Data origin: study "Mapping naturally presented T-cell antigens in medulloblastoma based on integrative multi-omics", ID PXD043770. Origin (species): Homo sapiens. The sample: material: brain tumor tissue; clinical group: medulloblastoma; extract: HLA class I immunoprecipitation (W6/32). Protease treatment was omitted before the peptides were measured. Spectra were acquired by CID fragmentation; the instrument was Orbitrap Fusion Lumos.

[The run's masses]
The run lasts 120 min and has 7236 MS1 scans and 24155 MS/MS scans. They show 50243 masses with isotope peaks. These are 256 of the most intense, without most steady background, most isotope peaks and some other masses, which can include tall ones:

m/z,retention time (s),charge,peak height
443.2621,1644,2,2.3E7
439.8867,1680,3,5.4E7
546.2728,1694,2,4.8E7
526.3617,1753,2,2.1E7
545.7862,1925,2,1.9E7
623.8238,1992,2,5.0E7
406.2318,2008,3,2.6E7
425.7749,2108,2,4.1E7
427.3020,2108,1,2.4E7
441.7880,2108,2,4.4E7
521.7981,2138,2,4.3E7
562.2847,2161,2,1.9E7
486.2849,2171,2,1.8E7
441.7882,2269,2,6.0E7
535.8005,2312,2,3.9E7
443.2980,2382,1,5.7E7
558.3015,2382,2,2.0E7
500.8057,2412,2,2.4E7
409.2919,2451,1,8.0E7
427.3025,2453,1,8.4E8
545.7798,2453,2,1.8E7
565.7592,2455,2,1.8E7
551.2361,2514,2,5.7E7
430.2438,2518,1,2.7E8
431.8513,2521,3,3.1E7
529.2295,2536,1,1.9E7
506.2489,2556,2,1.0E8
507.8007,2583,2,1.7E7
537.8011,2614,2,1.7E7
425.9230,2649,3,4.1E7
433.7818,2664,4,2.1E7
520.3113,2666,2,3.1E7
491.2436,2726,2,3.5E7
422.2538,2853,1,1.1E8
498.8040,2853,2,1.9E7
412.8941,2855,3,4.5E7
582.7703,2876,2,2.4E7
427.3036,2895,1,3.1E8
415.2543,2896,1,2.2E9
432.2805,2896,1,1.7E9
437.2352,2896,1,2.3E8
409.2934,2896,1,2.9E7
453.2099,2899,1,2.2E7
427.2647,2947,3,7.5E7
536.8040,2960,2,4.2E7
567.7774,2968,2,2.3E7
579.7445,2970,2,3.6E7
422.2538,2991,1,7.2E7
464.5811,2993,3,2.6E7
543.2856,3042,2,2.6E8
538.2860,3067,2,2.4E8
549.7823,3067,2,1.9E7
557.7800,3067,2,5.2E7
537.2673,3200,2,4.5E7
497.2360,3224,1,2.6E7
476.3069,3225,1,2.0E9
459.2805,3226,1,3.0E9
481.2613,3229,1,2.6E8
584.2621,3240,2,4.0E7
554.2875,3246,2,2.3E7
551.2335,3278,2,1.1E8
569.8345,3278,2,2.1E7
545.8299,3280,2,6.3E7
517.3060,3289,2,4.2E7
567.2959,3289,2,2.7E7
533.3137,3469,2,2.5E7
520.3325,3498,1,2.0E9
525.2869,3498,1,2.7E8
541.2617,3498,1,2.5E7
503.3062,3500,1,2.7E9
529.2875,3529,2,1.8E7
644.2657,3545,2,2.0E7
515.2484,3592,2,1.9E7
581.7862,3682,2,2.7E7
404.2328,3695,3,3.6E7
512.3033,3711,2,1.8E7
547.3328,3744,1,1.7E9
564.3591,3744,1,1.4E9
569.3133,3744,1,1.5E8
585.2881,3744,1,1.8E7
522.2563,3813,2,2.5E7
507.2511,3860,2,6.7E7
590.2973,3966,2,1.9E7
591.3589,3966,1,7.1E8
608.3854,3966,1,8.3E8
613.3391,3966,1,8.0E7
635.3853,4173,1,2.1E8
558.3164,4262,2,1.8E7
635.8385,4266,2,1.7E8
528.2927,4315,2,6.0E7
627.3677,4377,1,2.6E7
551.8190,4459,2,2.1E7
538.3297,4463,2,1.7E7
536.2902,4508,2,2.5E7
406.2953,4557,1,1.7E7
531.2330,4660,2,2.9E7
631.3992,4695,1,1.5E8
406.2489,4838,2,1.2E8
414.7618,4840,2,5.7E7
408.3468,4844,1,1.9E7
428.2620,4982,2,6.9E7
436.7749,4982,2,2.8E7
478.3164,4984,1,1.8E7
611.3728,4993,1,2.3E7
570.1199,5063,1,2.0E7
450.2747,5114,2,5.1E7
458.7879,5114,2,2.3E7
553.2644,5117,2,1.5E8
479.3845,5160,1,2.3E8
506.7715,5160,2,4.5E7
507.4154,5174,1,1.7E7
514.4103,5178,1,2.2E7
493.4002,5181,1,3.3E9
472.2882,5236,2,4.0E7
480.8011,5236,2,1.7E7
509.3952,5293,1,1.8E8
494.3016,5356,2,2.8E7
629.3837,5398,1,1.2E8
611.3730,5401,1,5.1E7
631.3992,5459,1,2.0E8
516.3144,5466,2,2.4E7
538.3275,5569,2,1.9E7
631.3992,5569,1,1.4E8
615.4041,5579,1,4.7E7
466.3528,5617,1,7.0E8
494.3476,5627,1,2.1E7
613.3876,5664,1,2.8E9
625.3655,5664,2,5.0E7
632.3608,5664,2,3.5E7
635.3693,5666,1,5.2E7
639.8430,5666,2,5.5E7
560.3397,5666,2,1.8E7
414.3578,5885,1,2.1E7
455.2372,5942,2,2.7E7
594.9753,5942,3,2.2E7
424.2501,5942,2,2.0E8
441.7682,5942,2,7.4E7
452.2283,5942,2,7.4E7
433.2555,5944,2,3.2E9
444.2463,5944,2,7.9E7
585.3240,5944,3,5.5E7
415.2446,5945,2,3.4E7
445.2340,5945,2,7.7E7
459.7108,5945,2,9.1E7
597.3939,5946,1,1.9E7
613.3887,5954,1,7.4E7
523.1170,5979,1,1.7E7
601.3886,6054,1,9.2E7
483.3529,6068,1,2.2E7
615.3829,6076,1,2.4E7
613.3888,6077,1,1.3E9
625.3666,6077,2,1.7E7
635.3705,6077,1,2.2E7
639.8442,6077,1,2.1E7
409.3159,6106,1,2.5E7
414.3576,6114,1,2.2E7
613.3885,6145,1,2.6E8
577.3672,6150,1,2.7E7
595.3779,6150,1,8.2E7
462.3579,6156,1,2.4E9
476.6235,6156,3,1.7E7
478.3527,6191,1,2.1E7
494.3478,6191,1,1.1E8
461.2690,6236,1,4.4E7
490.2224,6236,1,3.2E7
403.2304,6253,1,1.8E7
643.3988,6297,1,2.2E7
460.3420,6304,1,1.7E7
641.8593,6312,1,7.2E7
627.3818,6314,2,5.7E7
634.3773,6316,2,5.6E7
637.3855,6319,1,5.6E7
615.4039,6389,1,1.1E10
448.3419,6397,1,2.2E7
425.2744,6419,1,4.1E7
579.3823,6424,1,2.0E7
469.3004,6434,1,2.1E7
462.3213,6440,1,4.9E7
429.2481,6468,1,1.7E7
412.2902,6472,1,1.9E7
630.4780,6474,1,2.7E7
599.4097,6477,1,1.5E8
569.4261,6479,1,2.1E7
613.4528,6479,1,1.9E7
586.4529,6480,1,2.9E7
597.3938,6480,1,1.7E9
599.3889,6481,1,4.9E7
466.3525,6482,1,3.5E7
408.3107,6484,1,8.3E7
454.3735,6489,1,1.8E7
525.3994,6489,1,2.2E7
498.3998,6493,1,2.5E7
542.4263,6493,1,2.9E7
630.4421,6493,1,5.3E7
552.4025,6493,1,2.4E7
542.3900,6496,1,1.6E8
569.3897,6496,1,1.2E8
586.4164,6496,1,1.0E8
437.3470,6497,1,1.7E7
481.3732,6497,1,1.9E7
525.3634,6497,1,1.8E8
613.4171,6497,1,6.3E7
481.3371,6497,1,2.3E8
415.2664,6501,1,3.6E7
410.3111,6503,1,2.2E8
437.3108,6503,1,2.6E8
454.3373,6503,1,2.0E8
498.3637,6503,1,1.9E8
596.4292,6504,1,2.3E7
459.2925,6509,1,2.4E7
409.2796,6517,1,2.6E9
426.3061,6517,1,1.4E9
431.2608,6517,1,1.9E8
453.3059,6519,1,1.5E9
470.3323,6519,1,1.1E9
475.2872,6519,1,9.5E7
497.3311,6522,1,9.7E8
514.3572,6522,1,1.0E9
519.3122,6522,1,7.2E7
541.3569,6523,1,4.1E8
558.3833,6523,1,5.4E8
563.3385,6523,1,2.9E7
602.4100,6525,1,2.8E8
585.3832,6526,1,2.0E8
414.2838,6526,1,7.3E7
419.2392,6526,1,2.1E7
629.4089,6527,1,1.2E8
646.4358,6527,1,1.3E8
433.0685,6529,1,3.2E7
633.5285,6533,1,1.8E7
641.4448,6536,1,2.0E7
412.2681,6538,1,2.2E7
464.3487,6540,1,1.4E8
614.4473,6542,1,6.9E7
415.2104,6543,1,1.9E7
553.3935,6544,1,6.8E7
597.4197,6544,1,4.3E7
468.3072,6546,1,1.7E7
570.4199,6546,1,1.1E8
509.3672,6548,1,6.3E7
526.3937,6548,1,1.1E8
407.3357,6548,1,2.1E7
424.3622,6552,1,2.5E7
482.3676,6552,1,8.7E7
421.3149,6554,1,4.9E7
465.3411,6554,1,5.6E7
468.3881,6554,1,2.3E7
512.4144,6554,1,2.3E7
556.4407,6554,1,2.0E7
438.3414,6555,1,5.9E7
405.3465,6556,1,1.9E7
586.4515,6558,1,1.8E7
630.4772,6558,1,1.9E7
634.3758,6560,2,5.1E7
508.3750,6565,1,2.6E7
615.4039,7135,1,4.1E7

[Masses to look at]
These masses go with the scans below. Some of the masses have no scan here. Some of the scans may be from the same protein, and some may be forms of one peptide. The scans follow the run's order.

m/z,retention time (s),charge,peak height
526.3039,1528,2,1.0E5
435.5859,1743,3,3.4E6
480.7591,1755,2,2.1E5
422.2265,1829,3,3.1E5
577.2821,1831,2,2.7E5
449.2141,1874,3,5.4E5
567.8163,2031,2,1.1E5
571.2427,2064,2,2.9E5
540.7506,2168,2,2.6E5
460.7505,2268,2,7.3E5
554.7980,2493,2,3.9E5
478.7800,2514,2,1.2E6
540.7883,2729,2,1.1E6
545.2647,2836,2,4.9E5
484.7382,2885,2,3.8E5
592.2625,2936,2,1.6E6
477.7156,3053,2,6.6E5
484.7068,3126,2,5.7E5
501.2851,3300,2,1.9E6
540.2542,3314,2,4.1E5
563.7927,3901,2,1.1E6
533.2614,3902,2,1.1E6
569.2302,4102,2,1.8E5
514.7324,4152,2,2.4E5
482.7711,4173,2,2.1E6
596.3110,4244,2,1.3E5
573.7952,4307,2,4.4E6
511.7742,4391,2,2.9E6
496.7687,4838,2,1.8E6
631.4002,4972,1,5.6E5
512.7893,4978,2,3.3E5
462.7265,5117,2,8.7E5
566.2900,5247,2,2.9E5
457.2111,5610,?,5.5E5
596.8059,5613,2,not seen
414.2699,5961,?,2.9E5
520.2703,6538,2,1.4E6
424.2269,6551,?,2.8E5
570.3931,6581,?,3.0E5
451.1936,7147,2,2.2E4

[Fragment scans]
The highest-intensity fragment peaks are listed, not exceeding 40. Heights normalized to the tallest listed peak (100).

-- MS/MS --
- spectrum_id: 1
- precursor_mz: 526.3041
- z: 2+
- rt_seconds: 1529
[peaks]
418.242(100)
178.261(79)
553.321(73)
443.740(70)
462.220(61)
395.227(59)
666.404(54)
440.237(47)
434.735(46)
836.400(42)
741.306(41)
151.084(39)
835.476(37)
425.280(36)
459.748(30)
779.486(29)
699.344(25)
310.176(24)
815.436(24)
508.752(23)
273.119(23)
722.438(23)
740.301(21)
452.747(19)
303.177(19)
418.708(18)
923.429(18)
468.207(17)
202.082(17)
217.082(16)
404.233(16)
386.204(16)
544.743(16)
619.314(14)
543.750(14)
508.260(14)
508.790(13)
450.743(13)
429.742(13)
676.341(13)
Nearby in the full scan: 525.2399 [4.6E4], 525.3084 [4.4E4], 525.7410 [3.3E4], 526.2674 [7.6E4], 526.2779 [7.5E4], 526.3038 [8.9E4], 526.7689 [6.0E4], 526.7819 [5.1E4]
Ions assigned: 303.177 is y2+ +QR; 440.237 is y3+ +H; 553.321 is y4+ +L; 666.404 is y5+ +I; 779.486 is y6+ +L; 202.082 is b2+ +NS; 273.119 is b3+ +A; 386.204 is b4+ +L
Peptide call: NSALILHQR - low, 55%; else NTGLILHQR - low, 45%
The evidence is split between these peptides.
From: Zinc finger protein 3 homolog (ZFP3, Q96NJ6), if the peptide is right

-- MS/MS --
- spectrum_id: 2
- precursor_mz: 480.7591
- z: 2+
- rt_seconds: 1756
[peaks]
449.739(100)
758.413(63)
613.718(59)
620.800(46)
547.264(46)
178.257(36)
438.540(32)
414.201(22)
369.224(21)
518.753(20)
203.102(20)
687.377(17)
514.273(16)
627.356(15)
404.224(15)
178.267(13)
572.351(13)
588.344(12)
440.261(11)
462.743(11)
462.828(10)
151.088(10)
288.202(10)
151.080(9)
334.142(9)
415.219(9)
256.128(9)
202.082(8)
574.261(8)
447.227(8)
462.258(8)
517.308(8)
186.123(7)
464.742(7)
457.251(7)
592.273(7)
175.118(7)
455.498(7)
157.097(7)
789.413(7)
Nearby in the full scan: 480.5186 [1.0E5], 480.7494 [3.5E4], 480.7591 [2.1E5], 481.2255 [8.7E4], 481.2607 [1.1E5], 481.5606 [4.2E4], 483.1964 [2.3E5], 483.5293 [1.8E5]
Ions assigned: 175.118 is y1+ +R; 288.202 is y2+ +L; 572.351 is y5+ +GNI; 687.377 is y6+ +D; 758.413 is y7+ +A; 203.102 is b2+ +TT; 256.128 is b3-H2O+
Peptide call: TTADGNILR - high, 99%
From: PABIR family member 1 (PABIR3, Q6P4D5)

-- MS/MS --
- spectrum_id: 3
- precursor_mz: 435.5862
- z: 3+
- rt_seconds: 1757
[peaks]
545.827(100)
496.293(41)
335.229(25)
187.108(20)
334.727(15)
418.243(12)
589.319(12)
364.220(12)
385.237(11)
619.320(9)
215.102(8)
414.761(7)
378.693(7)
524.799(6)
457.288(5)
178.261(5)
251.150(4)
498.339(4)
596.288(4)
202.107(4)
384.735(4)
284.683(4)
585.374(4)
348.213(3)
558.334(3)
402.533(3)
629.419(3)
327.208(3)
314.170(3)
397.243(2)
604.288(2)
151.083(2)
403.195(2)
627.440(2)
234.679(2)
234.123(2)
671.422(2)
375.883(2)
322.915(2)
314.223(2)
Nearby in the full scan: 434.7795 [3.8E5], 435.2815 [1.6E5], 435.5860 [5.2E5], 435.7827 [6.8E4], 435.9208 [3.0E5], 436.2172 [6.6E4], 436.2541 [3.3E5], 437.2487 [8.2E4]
Ions assigned: 414.761 is y7++; 496.293 is y8++ +Y; 545.827 is y9++ +V; 364.220 is y9+++; 397.243 is y10+++ +V; 215.102 is b2+ +DV; 314.170 is b3+ +V; 187.108 is a2+
Peptide call: DVVYALKRQGR - fairly high, 90%
From: Histone H4 (H4C1, P62805)

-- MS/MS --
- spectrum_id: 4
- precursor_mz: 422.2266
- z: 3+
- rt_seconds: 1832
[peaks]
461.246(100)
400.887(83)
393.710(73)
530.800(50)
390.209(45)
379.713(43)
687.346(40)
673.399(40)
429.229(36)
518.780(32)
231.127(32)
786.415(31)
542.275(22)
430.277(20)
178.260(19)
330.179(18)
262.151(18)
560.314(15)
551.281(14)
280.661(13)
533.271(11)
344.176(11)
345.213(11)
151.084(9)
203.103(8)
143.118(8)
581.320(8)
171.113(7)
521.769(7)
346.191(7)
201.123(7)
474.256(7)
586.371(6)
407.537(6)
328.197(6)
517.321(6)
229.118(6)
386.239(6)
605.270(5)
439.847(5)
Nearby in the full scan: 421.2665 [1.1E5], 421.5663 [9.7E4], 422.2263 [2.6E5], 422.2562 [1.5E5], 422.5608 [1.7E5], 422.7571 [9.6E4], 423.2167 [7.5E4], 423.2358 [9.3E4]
Ions assigned: 262.151 is y2+ +SR; 390.209 is y3+ +Q; 461.246 is y4+ +A; 231.127 is y4++; 560.314 is y5+ +V; 280.661 is y5++; 673.399 is y6+ +L; 518.780 is y9++ +PHE; 346.191 is y9+++; 229.118 is b2+ +EV; 328.197 is y6-H2O++; 687.346 is b6-H2O+; 344.176 is b6-H2O++; 786.415 is b7-H2O+; 393.710 is b7-H2O++; 429.229 is b8-H2O++; 201.123 is a2+; 143.118 is internal VA-CO; 171.113 is internal VA
Peptide call: EVPHELVAQSR - high, 99%
From: StAR-related lipid transfer protein 13 (STARD13, Q9Y3M8)

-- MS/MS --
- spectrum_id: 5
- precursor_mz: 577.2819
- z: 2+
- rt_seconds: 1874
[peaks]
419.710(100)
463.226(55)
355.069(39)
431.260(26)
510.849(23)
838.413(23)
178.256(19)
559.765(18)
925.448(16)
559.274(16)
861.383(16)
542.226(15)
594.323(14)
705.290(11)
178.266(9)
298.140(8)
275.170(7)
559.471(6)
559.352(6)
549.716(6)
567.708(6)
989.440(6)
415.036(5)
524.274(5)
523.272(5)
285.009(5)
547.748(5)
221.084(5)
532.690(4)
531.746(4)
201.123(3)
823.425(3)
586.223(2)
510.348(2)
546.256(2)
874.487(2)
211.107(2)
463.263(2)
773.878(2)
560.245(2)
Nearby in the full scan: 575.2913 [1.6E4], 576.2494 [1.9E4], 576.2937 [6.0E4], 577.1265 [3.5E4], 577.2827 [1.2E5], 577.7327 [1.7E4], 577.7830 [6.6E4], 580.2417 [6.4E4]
Ions assigned: 275.170 is y2+ +QK; 431.260 is y4+ +GV; 594.323 is y5+ +Y; 838.413 is y7+ +PM[Oxidation]; 419.710 is y7++; 925.448 is y8+ +S; 463.226 is y8++; 560.245 is b5+; 211.107 is b2-H2O+; 298.140 is b3-H2O+; 542.226 is b5-H2O+; 705.290 is b6-H2O+; 861.383 is b8-H2O+; 989.440 is b9-H2O+; 201.123 is a2+
Peptide call: EVSPM[Oxidation]YGVQK - high, 99%
From: Growth hormone-inducible transmembrane protein (GHITM, Q9H3K2)

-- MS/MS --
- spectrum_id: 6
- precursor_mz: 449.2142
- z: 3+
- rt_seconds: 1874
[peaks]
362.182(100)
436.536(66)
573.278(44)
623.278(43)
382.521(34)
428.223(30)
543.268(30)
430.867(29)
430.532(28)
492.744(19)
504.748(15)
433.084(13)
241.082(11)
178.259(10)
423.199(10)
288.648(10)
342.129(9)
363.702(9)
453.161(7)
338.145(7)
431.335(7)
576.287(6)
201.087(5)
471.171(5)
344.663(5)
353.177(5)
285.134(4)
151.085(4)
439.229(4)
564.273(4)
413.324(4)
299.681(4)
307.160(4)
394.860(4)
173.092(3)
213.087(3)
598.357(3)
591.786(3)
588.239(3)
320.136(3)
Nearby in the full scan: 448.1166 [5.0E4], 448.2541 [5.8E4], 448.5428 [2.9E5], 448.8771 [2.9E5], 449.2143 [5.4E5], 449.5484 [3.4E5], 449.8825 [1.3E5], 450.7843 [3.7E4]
Ions assigned: 439.229 is y3+ +RTY; 576.287 is y4+ +H; 288.648 is y4++; 362.182 is y5++ +F; 504.748 is y8++ +LGD; 573.278 is y9++ +H; 382.521 is y9+++; 201.087 is b2+ +AE; 338.145 is b3+ +H; 623.278 is b6+ +LGD; 353.177 is y5-H2O++; 564.273 is y9-H2O++; 320.136 is b3-H2O+; 173.092 is a2+; 285.134 is internal FH; 423.199 is internal HLGD
Peptide call: AEHLGDFHRTY - high, 99%
From: Proteasome inhibitor PI31 subunit (PSMF1, Q92530)

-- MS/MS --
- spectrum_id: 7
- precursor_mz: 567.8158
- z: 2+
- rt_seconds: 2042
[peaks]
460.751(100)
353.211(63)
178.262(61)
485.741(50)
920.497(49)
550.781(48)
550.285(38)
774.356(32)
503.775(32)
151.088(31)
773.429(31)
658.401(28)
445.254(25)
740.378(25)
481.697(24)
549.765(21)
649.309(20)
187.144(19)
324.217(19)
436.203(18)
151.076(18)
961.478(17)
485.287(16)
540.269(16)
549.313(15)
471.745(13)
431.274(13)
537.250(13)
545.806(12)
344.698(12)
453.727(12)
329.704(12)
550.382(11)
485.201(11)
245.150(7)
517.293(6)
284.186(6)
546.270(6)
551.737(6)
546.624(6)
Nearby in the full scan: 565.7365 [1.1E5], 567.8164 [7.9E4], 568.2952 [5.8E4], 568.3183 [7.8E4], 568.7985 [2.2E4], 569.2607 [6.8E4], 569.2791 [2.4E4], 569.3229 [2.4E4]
Ions assigned: 431.274 is y3+ +QKR; 658.401 is y5+ +VQ; 329.704 is y5++; 773.429 is y6+ +D; 920.497 is y7+ +F; 460.751 is y7++; 517.293 is y8++ +L; 187.144 is a2+
Peptide call: TLFDVQQKR - high, 99%
From: Coatomer subunit alpha (COPA, P53621)

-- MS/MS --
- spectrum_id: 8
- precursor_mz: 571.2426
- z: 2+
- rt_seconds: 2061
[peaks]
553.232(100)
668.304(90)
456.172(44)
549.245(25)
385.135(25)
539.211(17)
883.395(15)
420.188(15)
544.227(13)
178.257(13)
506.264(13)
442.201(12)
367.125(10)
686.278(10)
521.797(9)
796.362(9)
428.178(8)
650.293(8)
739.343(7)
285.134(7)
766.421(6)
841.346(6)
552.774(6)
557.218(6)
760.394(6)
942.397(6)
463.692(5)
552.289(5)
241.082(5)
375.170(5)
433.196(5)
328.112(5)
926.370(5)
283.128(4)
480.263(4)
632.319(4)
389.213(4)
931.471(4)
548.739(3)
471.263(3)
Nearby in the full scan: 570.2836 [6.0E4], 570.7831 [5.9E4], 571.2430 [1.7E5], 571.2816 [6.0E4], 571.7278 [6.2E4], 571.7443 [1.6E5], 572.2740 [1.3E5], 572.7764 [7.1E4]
Ions assigned: 283.128 is y2+ +TY; 420.188 is y3+ +H; 668.304 is y5+ +TF; 739.343 is y6+ +A; 796.362 is y7+ +G; 883.395 is y8+ +S; 442.201 is y8++; 549.245 is y4-H2O+; 650.293 is y5-H2O+; 433.196 is y8-H2O++; 241.082 is b2-H2O+; 328.112 is b3-H2O+; 385.135 is b4-H2O+; 456.172 is b5-H2O+; 557.218 is b6-H2O+; 841.346 is b8-H2O+; 942.397 is b9-H2O+; 285.134 is internal FH
Peptide call: EESGATFHTY - high, 99%
From: StAR-related lipid transfer protein 13 (STARD13, Q9Y3M8)

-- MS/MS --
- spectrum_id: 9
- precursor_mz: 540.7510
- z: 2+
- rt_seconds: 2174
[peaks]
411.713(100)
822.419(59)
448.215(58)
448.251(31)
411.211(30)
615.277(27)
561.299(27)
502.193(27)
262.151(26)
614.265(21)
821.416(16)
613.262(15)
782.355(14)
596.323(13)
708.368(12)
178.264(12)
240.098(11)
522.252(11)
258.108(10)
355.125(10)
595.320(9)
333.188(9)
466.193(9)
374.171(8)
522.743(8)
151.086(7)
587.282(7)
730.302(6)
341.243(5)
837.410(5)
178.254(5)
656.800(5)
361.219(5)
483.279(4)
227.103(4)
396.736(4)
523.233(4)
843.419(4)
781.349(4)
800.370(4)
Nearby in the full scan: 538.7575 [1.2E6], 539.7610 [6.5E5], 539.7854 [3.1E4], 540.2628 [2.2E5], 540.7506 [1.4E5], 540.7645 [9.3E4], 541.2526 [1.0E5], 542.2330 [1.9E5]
Ions assigned: 262.151 is y2+ +SR; 333.188 is y3+ +A; 448.215 is y4+ +D; 561.299 is y5+ +I; 708.368 is y6+ +F; 837.410 is y7+ +E; 355.125 is b3-H2O+; 502.193 is b4-H2O+; 615.277 is b5-H2O+; 730.302 is b6-H2O+
Peptide call: ENEFIDASR - high, 99%
From: Catenin alpha-1 (CTNNA1, P35221) (or a close relative)
Likely also present: EQPEFSVSR [z=2] - 258.108 is b2+; 361.219 is y3+; 448.251 is y4+; 595.320 is y5+; 821.416 is y7+

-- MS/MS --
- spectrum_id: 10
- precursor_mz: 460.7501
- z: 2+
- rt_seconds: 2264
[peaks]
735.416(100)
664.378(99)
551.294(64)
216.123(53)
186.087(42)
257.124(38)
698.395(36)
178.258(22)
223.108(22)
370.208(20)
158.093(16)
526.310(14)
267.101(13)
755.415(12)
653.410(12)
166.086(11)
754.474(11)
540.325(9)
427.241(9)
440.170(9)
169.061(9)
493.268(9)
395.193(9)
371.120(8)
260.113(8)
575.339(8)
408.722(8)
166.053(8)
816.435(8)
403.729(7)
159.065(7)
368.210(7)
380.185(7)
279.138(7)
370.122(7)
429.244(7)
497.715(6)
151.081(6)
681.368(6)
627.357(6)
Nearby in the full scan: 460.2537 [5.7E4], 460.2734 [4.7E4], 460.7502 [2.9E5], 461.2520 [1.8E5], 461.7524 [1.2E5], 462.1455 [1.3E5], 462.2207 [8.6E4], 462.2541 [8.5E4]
Ions assigned: 166.086 is y1+ +F; 223.108 is y2+ +G; 395.193 is y4+ +TA; 551.294 is y5+ +R; 664.378 is y6+ +L; 735.416 is y7+ +A; 368.210 is y7++; 403.729 is y8++ +A; 186.087 is b2+ +NA; 257.124 is b3+ +A; 370.208 is b4+ +L; 526.310 is b5+ +R; 627.357 is b6+ +T; 698.395 is b7+ +A; 755.415 is b8+ +G; 169.061 is b2-NH3+; 681.368 is b7-NH3+; 158.093 is a2+
Peptide call: NAALRTAGF - high, 99%
From: G-protein coupled receptor family C group 5 member B (GPRC5B, Q9NZH0)

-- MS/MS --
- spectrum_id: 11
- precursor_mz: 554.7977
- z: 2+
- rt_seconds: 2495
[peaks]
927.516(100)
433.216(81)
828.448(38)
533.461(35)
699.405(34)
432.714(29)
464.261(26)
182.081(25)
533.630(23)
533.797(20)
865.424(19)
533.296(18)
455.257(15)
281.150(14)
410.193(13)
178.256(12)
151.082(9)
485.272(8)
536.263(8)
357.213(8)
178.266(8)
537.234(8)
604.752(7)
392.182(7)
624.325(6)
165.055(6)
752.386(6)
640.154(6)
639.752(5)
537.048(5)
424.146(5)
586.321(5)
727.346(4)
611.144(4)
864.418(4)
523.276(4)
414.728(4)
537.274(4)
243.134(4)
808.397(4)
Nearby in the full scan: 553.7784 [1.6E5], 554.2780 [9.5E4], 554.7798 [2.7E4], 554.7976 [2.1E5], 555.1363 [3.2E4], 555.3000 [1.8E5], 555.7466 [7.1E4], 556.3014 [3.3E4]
Ions assigned: 182.081 is y1+ +Y; 281.150 is y2+ +V; 410.193 is y3+ +E; 523.276 is y4+ +I; 624.325 is y5+ +T; 752.386 is y6+ +Q; 357.213 is b3+ +KEV; 485.272 is b4+ +Q; 586.321 is b5+ +T; 699.405 is b6+ +I; 828.448 is b7+ +E; 414.728 is b7++; 927.516 is b8+ +V; 464.261 is b8++; 392.182 is y3-H2O+; 455.257 is b8-H2O++; 243.134 is internal IE
Peptide call: KEVQTIEVY - high, 99%
From: THO complex subunit 6 (THOC6, Q86W42)

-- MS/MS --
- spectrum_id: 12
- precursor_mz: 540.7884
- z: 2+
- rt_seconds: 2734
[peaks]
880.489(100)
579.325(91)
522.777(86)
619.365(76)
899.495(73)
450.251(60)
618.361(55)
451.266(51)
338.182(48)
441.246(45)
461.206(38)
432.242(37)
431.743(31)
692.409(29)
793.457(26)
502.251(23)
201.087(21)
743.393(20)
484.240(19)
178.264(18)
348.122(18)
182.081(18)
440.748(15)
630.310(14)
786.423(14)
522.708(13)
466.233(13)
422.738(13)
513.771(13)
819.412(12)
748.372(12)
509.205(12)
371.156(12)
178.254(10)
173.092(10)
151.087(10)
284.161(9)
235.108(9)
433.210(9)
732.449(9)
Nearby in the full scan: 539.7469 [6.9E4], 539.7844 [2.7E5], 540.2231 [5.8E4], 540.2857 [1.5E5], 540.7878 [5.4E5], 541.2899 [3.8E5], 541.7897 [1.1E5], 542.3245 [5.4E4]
Ions assigned: 182.081 is y1+ +Y; 338.182 is y2+ +R; 451.266 is y3+ +L; 579.325 is y4+ +Q; 692.409 is y5+ +L; 793.457 is y6+ +T; 880.489 is y7+ +S; 440.748 is y7++; 201.087 is b2+ +AE; 502.251 is b5+ +STL; 630.310 is b6+ +Q; 743.393 is b7+ +L; 899.495 is b8+ +R; 450.251 is b8++; 431.743 is y7-H2O++; 371.156 is b4-H2O+; 484.240 is b5-H2O+; 441.246 is b8-H2O++; 173.092 is a2+
Peptide call: AESTLQLRY - high, 99%
From: Leptin receptor (LEPR, P48357)

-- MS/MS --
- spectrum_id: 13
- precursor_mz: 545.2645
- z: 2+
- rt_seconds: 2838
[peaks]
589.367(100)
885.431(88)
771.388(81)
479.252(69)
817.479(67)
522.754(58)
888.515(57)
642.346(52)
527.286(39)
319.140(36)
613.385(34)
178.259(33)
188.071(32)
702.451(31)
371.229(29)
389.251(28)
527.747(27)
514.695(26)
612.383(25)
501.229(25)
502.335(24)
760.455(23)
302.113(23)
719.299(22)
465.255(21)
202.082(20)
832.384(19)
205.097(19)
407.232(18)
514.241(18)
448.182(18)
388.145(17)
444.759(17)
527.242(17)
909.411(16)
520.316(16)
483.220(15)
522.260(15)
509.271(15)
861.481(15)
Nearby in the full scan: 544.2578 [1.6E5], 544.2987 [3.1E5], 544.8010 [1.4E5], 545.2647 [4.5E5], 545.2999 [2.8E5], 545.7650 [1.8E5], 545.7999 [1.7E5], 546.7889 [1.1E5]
Ions assigned: 205.097 is y1+ +W; 319.140 is y2+ +N; 448.182 is y3+ +E; 719.299 is y6+ +GDV; 832.384 is y7+ +I; 371.229 is b3+ +KEI; 642.346 is b6+ +GDV; 771.388 is b7+ +E; 885.431 is b8+ +N; 302.113 is y2-NH3+
Peptide call: KEIGDVENW - high, 99%
From: Biogenesis of lysosome-related organelles complex 1 subunit 1 (BLOC1S1, P78537)

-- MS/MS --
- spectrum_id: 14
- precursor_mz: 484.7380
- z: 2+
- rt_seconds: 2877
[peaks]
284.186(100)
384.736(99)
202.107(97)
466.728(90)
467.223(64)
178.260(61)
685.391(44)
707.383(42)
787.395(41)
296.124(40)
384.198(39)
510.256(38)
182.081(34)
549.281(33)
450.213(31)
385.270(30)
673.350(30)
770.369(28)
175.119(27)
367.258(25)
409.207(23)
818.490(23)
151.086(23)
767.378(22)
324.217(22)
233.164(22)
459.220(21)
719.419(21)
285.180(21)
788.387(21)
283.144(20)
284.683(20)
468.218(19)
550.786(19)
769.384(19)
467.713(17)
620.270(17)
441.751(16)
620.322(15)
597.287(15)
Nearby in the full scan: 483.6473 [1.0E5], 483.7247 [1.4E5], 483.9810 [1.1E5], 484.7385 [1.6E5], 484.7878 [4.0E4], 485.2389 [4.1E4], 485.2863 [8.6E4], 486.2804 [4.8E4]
Ions assigned: 182.081 is y1+ +Y; 296.124 is y2+ +N; 409.207 is y3+ +L; 510.256 is y4+ +T; 597.287 is y5+ +S; 459.220 is b5+; 673.350 is b7+ +TL; 787.395 is b8+ +N; 769.384 is b8-H2O+; 770.369 is b8-NH3+
Peptide call: GLSNSTLNY - high, 99%
From: LIM domain-binding protein 1 (LDB1, Q86U70)

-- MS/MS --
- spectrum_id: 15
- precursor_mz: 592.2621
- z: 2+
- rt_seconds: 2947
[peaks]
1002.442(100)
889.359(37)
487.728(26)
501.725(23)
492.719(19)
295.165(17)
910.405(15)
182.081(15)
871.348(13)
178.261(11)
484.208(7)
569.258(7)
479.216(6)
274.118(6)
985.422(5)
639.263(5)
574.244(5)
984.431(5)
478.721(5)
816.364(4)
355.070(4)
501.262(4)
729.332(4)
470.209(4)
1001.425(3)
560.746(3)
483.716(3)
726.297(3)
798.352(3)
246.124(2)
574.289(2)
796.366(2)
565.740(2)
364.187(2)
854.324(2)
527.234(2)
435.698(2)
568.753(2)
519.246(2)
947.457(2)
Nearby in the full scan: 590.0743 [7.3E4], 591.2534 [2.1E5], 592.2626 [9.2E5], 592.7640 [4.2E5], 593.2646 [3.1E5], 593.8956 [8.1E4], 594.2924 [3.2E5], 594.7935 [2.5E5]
Ions assigned: 182.081 is y1+ +Y; 295.165 is y2+ +L; 796.366 is y6+; 910.405 is y7+ +N; 274.118 is b2+ +SW; 639.263 is b5+ +NNH; 726.297 is b6+ +S; 889.359 is b7+ +Y; 1002.442 is b8+ +L; 501.725 is b8++; 871.348 is b7-H2O+; 984.431 is b8-H2O+; 985.422 is b8-NH3+; 492.719 is b8-H2O++; 246.124 is a2+; 364.187 is internal SYL
Peptide call: SWNNHSYLY - high, 99%
From: Vitamin K-dependent gamma-carboxylase (GGCX, P38435)

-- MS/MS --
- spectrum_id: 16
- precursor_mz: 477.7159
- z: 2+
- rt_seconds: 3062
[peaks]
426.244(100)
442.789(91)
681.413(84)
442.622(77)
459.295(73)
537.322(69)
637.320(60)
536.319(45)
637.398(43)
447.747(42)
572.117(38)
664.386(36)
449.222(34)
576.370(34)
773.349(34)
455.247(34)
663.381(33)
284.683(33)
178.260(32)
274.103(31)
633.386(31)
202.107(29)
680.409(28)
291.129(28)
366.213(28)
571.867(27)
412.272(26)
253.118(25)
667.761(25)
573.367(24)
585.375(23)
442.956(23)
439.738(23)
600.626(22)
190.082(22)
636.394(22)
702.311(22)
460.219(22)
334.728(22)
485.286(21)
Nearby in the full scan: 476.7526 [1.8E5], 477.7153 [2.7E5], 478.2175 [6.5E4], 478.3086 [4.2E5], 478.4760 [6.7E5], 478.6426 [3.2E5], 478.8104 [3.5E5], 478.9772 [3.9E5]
Ions assigned: 253.118 is y2+ +AY; 637.320 is y6+; 702.311 is b7+; 773.349 is b8+ +A
Peptide call: GEMPTSVAY - fairly high, 90%
From: Misshapen-like kinase 1 (MINK1, Q8N4C8) (or a close relative)

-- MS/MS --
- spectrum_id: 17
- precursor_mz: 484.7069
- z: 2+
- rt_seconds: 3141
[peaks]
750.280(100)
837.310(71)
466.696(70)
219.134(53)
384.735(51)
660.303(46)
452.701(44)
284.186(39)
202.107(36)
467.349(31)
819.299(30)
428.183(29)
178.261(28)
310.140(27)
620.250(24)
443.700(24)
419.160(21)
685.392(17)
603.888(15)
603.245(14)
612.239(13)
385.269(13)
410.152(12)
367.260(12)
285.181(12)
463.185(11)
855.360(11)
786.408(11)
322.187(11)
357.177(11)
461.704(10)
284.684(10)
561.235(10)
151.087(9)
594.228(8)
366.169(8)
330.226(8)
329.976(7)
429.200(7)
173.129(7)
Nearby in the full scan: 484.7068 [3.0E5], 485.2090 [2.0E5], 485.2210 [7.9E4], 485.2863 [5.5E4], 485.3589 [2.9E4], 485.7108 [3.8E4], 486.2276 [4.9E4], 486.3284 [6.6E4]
Ions assigned: 219.134 is y2+ +SL; 366.169 is y3+ +M[Oxidation]; 612.239 is y5+ +MD; 855.360 is y7+ +DK; 428.183 is y7++; 357.177 is b3+ +[Acetyl]-ADK; 603.245 is b5+ +MD; 750.280 is b6+ +M[Oxidation]; 837.310 is b7+ +S; 419.160 is b7++; 463.185 is y4-H2O+; 594.228 is y5-H2O+; 819.299 is b7-H2O+; 410.152 is b7-H2O++
Peptide call: [Acetyl]-ADKMDM[Oxidation]SL - high, 98%
From: THO complex subunit 4 (ALYREF, Q86V81)

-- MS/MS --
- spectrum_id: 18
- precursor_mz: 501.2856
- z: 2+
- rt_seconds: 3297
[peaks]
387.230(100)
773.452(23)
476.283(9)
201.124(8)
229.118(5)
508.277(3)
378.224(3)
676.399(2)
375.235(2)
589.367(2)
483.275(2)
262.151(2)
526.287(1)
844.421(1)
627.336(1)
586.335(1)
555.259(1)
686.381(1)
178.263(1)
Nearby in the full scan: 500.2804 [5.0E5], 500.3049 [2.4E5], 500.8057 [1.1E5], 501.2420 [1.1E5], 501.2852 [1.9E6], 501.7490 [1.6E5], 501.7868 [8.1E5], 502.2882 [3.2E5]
Ions assigned: 262.151 is y2+ +SR; 375.235 is y3+ +I; 476.283 is y4+ +T; 589.367 is y5+ +I; 676.399 is y6+ +S; 773.452 is y7+ +P; 387.230 is y7++; 229.118 is b2+ +DL; 526.287 is b5+ +PSI; 627.336 is b6+ +T; 378.224 is y7-H2O++; 508.277 is b5-H2O+; 201.124 is a2+
Peptide call: DLPSITISR - high, 99%
From: TOX high mobility group box family member 3 (TOX3, O15405)

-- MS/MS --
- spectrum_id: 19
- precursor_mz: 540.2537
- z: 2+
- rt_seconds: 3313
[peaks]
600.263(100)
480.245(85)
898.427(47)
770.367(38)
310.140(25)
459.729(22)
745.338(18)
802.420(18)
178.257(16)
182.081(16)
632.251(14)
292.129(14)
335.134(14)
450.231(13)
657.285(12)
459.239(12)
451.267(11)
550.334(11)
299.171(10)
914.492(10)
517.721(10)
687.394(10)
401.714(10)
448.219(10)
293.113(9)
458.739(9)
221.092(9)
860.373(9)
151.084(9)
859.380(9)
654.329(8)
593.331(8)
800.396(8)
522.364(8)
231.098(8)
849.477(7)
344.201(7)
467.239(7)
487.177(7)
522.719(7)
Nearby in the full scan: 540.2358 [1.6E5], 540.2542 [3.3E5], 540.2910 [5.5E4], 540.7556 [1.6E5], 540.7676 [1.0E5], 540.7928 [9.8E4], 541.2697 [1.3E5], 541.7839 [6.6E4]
Ions assigned: 182.081 is y1+ +Y; 310.140 is y2+ +Q; 480.245 is y4+ +GI; 593.331 is y5+ +L; 487.177 is b4+; 600.263 is b5+ +L; 657.285 is b6+ +G; 770.367 is b7+ +I; 898.427 is b8+ +Q; 292.129 is y2-H2O+; 293.113 is y2-NH3+; 299.171 is internal GIQ
Peptide call: NEQDLGIQY - high, 99%
From: Catenin alpha-1 (CTNNA1, P35221)

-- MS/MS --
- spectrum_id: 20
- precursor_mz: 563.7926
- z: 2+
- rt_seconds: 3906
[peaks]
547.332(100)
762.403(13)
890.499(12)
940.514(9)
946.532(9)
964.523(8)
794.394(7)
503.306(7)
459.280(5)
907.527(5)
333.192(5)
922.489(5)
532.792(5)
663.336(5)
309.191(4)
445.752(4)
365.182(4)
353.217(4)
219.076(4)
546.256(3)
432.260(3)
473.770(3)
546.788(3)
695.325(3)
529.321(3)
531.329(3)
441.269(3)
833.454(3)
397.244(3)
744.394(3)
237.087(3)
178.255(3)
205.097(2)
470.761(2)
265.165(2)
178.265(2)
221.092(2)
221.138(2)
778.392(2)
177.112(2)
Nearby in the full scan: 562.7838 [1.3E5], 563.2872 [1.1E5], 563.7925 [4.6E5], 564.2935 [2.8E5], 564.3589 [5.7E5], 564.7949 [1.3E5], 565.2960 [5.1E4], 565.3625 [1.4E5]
Ions assigned: 365.182 is y4+; 940.514 is y9+; 663.336 is b6+; 762.403 is b7+ +V; 744.394 is b7-H2O+
Peptide call: GETVIYVAGAF - fairly high, 90%
From: Ethanolamine-phosphate cytidylyltransferase (PCYT2, Q99447)

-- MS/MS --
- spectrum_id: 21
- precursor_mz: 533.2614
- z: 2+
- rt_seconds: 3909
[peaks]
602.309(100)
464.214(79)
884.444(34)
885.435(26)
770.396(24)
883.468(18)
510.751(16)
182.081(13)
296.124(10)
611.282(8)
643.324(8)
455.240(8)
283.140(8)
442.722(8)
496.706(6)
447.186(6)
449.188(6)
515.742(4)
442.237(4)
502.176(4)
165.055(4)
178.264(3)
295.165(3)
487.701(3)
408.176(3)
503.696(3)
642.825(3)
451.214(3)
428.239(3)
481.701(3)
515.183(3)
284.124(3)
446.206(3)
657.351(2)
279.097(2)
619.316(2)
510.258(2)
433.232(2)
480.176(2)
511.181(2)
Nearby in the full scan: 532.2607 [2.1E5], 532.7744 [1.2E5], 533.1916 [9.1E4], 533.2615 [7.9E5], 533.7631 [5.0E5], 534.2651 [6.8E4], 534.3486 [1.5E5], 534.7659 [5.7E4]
Ions assigned: 182.081 is y1+ +Y; 296.124 is y2+ +N; 464.214 is y4+ +PA; 611.282 is y5+ +F; 455.240 is b4+; 602.309 is b5+ +F; 770.396 is b7+ +PA; 884.444 is b8+ +N; 442.722 is b8++; 279.097 is y2-NH3+; 446.206 is y4-H2O+; 447.186 is y4-NH3+; 283.140 is internal PAN
Peptide call: HFGLFPANY - high, 99%
From: Hematopoietic lineage cell-specific protein (HCLS1, P14317)

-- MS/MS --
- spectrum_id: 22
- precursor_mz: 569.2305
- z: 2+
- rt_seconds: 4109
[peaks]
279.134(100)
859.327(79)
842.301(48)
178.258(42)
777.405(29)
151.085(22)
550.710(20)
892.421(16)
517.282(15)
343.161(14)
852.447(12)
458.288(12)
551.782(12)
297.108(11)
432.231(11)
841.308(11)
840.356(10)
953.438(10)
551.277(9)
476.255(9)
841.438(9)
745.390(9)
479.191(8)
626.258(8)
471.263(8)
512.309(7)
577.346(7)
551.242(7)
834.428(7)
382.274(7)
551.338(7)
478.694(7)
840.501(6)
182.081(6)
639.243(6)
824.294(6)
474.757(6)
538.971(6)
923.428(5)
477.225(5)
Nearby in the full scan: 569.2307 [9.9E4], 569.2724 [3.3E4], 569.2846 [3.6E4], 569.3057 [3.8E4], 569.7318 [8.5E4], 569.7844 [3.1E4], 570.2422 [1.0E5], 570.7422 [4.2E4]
Ions assigned: 182.081 is y1+ +Y; 279.134 is y2+ +P; 639.243 is b5+; 859.327 is b7+ +GY; 841.308 is b7-H2O+; 842.301 is b7-NH3+
Peptide call: FFDDNGYPY - fairly high, 90%
From: Serine/threonine-protein kinase LATS1 (LATS1, O95835)

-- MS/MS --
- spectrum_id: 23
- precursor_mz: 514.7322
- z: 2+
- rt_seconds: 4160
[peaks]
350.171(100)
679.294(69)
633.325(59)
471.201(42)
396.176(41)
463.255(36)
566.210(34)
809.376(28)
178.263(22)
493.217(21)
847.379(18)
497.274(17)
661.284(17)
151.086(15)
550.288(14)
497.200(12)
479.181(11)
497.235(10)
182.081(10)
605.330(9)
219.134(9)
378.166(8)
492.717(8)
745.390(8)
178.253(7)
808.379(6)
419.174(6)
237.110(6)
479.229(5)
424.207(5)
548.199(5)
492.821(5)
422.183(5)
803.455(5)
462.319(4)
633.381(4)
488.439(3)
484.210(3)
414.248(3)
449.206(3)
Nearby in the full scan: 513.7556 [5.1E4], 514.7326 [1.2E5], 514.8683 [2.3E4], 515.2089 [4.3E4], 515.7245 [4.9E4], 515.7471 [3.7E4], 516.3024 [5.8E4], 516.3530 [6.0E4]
Ions assigned: 182.081 is y1+ +Y; 350.171 is y3+ +PA; 463.255 is y4+ +L; 550.288 is y5+ +S; 479.181 is b4+; 566.210 is b5+ +S; 679.294 is b6+ +L; 847.379 is b8+ +PA; 548.199 is b5-H2O+; 661.284 is b6-H2O+
Peptide call: SEDFSLPAY - high, 99%
From: Cytochrome c oxidase subunit 4 isoform 1, mitochondrial (COX4I1, P13073)

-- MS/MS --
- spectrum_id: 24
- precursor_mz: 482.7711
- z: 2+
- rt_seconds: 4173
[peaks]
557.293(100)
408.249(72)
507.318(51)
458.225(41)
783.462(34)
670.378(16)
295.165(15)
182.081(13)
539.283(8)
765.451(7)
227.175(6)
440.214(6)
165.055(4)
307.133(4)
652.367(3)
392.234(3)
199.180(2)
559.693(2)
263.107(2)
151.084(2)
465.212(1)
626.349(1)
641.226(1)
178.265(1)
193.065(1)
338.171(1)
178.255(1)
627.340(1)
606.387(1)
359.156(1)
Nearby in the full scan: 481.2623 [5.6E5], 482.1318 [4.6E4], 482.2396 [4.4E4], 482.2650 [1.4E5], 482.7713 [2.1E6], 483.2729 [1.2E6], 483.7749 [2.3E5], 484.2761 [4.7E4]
Ions assigned: 182.081 is y1+ +Y; 295.165 is y2+ +L; 408.249 is y3+ +I; 507.318 is y4+ +V; 606.387 is y5+ +V; 359.156 is b4+; 458.225 is b5+ +V; 557.293 is b6+ +V; 670.378 is b7+ +I; 783.462 is b8+ +L; 440.214 is b5-H2O+; 539.283 is b6-H2O+; 652.367 is b7-H2O+; 765.451 is b8-H2O+; 199.180 is internal IL-CO; 227.175 is internal IL
Peptide call: ATADVVILY - high, 98%
From: SWI/SNF-related matrix-associated actin-dependent regulator of chromatin subfamily A member 5 (SMARCA5, O60264)

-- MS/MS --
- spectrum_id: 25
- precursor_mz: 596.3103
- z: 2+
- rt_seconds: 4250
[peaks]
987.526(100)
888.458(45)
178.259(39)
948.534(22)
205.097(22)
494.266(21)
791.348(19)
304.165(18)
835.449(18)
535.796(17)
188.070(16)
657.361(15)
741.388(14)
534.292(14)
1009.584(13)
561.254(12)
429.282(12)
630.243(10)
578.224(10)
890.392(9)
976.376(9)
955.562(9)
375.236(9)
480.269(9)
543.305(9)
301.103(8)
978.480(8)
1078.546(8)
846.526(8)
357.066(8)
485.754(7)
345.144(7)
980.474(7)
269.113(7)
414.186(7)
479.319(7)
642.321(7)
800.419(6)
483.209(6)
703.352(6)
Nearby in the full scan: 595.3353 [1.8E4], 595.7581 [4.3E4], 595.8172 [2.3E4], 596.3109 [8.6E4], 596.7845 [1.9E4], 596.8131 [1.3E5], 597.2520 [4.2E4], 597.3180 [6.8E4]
Ions assigned: 205.097 is y1+ +W; 304.165 is y2+ +V; 835.449 is y6+; 948.534 is y7+ +I; 642.321 is b5+; 741.388 is b6+ +V; 888.458 is b7+ +F; 987.526 is b8+ +V; 494.266 is b8++; 485.754 is b8-NH3++
Peptide call: NEIERVFVW - high, 99%
From: Protein phosphatase EYA2 (EYA2, O00167)

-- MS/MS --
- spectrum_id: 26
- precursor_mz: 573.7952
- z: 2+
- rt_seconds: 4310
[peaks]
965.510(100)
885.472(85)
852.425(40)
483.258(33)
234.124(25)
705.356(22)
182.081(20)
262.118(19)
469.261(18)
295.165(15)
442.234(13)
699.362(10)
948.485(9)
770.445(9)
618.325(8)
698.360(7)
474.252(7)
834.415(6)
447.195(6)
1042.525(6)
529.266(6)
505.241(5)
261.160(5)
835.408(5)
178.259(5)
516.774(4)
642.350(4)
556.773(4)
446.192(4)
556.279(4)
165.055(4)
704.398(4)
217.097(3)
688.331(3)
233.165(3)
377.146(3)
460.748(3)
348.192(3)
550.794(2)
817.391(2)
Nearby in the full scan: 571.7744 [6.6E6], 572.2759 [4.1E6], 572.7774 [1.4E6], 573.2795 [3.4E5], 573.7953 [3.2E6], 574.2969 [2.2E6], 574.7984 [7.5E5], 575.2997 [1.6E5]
Ions assigned: 182.081 is y1+ +Y; 295.165 is y2+ +L; 442.234 is y3+ +F; 529.266 is y4+ +S; 642.350 is y5+ +L; 770.445 is y6+ +K; 885.472 is y7+ +D; 516.774 is y8++ +F; 262.118 is b2+ +NF; 377.146 is b3+ +D; 505.241 is b4+ +K; 618.325 is b5+ +L; 705.356 is b6+ +S; 852.425 is b7+ +F; 965.510 is b8+ +L; 483.258 is b8++; 688.331 is b6-NH3+; 834.415 is b7-H2O+; 948.485 is b8-NH3+; 474.252 is b8-H2O++; 234.124 is a2+; 233.165 is internal FL-CO; 261.160 is internal FL; 348.192 is internal LSF
Peptide call: NFDKLSFLY - high, 99%
From: Coatomer subunit alpha (COPA, P53621)

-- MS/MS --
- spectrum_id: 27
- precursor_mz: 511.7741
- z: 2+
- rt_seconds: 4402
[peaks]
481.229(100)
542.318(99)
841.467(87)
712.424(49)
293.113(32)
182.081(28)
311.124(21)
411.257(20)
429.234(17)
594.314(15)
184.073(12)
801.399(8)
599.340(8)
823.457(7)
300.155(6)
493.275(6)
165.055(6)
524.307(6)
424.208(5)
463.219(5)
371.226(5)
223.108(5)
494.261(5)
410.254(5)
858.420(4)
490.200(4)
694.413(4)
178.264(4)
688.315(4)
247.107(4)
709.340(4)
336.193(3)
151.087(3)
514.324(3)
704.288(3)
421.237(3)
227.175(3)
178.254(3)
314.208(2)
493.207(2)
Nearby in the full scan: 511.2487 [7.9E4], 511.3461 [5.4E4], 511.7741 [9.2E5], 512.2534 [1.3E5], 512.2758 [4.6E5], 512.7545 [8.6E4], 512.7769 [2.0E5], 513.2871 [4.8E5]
Ions assigned: 182.081 is y1+ +Y; 311.124 is y2+ +E; 424.208 is y3+ +L; 481.229 is y4+ +G; 594.314 is y5+ +I; 709.340 is y6+ +D; 227.175 is b2+ +IL; 314.208 is b3+ +S; 429.234 is b4+ +D; 542.318 is b5+ +I; 599.340 is b6+ +G; 712.424 is b7+ +L; 841.467 is b8+ +E; 293.113 is y2-H2O+; 463.219 is y4-H2O+; 524.307 is b5-H2O+; 694.413 is b7-H2O+; 823.457 is b8-H2O+; 514.324 is a5+; 300.155 is internal GLE
Peptide call: ILSDIGLEY - high, 99%
From: Activity-dependent neuroprotector homeobox protein (ADNP, Q9H2P0)

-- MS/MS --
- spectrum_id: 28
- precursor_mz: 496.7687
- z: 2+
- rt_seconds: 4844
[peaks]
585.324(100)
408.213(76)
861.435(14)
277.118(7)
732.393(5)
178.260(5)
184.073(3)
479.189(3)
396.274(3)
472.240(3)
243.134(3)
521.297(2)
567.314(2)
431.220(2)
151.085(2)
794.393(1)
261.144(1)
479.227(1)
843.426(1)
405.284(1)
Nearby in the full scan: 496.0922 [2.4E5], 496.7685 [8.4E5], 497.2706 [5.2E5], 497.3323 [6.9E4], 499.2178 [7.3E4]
Ions assigned: 261.144 is y2+ +EL; 408.213 is y3+ +F; 521.297 is y4+ +I; 794.393 is y7+ +SDA; 472.240 is b5+; 585.324 is b6+ +I; 732.393 is b7+ +F; 861.435 is b8+ +E; 243.134 is y2-H2O+; 567.314 is b6-H2O+; 843.426 is b8-H2O+; 277.118 is internal FE
Peptide call: VVSDAIFEL - medium, 65%; else AITEGIFEL - very low, 35%
The evidence is split between these peptides.
From: Thyroid hormone receptor alpha (THRA, P10827), if the peptide is right

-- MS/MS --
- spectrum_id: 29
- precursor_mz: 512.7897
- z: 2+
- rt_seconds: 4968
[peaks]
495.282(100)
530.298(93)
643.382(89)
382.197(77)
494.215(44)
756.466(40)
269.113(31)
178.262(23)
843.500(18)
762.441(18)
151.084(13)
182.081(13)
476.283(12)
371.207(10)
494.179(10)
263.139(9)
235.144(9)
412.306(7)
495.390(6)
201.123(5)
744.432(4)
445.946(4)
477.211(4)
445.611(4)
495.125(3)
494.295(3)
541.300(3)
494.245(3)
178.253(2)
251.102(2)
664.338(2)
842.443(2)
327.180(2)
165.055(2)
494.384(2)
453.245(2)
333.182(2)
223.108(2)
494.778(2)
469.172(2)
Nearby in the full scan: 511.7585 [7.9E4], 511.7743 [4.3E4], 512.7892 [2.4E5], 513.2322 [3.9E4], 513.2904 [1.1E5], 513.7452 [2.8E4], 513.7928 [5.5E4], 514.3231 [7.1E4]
Ions assigned: 182.081 is y1+ +Y; 269.113 is y2+ +S; 382.197 is y3+ +L; 495.282 is y4+ +L; 762.441 is y7+ +PGL; 263.139 is b2+ +YV; 530.298 is b5+ +PGL; 643.382 is b6+ +L; 756.466 is b7+ +L; 843.500 is b8+ +S; 251.102 is y2-H2O+; 744.432 is y7-H2O+; 235.144 is a2+; 201.123 is internal LS
Peptide call: YVPGLLLSY - high, 99%
From: Reticulophagy regulator 3 (RETREG3, Q86VR2)

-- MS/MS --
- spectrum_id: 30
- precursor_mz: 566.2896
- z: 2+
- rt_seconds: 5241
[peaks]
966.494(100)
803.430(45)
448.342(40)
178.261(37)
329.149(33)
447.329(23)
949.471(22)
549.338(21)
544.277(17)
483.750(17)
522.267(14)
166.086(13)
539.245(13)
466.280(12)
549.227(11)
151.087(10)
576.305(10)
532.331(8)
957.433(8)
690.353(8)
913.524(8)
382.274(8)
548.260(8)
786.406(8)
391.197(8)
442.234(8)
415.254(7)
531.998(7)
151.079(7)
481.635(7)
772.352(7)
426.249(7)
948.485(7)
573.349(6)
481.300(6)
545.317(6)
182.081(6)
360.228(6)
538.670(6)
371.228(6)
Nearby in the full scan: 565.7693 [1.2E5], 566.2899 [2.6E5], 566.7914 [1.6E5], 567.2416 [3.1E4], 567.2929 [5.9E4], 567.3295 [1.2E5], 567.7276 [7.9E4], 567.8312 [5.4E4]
Ions assigned: 166.086 is y1+ +F; 329.149 is y2+ +Y; 442.234 is y3+ +L; 772.352 is y6+ +DTN; 360.228 is b3+ +IFV; 576.305 is b5+ +DT; 690.353 is b6+ +N; 803.430 is b7+ +L; 966.494 is b8+ +Y; 539.245 is y4-NH3+; 786.406 is b7-NH3+; 948.485 is b8-H2O+; 949.471 is b8-NH3+; 391.197 is internal NLY
Peptide call: IFVDTNLYF - high, 99%
From: Lipid scramblase CLPTM1L (CLPTM1L, Q96KA5)

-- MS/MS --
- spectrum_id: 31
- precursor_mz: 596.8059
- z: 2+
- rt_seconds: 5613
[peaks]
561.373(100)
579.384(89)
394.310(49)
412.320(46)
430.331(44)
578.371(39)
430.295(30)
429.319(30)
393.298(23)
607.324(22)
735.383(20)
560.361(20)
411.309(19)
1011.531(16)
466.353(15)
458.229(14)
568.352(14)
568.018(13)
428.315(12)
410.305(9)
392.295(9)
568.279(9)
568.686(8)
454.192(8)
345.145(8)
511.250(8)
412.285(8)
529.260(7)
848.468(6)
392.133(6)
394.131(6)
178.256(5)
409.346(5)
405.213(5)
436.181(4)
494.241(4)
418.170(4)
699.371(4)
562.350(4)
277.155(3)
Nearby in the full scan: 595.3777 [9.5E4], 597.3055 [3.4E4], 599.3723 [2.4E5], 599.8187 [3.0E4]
Ions assigned: 345.145 is y2+ +YY; 458.229 is y3+ +L; 699.371 is y5+ +LQ; 494.241 is b4+; 607.324 is b5+ +L; 735.383 is b6+ +Q; 848.468 is b7+ +L; 1011.531 is b8+ +Y; 568.279 is y4-H2O+
Peptide call: AFQFLQLYY - fairly high, 90%
From: Cyclin-G1 (CCNG1, P51959)

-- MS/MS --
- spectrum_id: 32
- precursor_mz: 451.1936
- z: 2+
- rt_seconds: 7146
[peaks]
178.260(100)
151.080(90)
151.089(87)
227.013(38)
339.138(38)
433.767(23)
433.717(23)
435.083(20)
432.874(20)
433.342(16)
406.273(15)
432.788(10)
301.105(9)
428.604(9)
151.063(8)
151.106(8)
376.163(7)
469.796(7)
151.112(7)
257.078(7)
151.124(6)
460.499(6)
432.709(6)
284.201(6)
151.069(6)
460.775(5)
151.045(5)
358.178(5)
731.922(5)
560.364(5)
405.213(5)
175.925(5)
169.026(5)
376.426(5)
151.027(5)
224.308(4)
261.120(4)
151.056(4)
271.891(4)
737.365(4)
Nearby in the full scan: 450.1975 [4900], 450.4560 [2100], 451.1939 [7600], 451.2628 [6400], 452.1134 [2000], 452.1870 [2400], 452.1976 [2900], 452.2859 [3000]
Ions assigned: none
Peptide call: no reliable match

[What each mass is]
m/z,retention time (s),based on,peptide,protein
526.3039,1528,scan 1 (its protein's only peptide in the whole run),NSALILHQR (uncertain),"ZFP3, if the peptide is right (rests on one peptide)"
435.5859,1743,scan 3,DVVYALKRQGR,H4C1
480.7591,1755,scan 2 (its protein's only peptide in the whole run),TTADGNILR,PABIR3 (rests on one peptide)
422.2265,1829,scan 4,EVPHELVAQSR,STARD13
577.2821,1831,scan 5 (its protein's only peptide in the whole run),EVSPM[Oxidation]YGVQK,GHITM (rests on one peptide)
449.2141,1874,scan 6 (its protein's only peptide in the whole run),AEHLGDFHRTY,PSMF1 (rests on one peptide)
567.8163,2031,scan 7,TLFDVQQKR,COPA
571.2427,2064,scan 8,EESGATFHTY,STARD13
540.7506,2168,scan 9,ENEFIDASR,CTNNA1 (or a close relative)
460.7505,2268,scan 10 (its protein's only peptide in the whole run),NAALRTAGF,GPRC5B (rests on one peptide)
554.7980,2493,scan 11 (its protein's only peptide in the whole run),KEVQTIEVY,THOC6 (rests on one peptide)
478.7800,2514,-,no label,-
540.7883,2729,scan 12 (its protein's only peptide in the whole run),AESTLQLRY,LEPR (rests on one peptide)
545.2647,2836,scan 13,KEIGDVENW,BLOC1S1
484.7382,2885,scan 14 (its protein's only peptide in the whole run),GLSNSTLNY,LDB1 (rests on one peptide)
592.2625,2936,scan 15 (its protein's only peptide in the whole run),SWNNHSYLY,GGCX (rests on one peptide)
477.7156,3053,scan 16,GEMPTSVAY,MINK1 (or a close relative)
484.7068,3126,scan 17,[Acetyl]-ADKMDM[Oxidation]SL,ALYREF
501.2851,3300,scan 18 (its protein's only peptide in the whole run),DLPSITISR,TOX3 (rests on one peptide)
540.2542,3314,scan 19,NEQDLGIQY,CTNNA1
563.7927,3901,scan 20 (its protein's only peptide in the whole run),GETVIYVAGAF,PCYT2 (rests on one peptide)
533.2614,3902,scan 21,HFGLFPANY,HCLS1
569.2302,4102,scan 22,FFDDNGYPY,LATS1
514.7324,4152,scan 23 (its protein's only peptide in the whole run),SEDFSLPAY,COX4I1 (rests on one peptide)
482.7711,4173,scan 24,ATADVVILY,SMARCA5
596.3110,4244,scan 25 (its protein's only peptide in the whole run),NEIERVFVW,EYA2 (rests on one peptide)
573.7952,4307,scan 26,NFDKLSFLY,COPA
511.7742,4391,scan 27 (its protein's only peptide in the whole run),ILSDIGLEY,ADNP (rests on one peptide)
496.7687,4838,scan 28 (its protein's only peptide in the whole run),VVSDAIFEL (uncertain),"THRA, if the peptide is right (rests on one peptide)"
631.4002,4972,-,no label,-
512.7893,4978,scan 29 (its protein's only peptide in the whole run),YVPGLLLSY,RETREG3 (rests on one peptide)
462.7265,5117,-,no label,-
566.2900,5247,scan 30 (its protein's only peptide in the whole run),IFVDTNLYF,CLPTM1L (rests on one peptide)
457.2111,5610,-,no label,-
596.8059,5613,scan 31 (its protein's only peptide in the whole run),AFQFLQLYY,CCNG1 (rests on one peptide)
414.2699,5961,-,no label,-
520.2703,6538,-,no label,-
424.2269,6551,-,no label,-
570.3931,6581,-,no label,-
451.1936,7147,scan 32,no label,-

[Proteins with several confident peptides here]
- Scans 4 and 8: 2 peptides of StAR-related lipid transfer protein 13 (STARD13, Q9Y3M8). These scans cover residues 869-879 and 900-909 of its 1113 residues.
- Scans 7 and 26: 2 peptides of Coatomer subunit alpha (COPA, P53621). These scans cover residues 473-481 and 699-707 of its 1224 residues.
- Scans 9 and 19: 2 peptides of Catenin alpha-1 (CTNNA1, P35221). These scans cover residues 169-177 and 608-616 of its 906 residues. 1 of the peptides could also come from a close relative.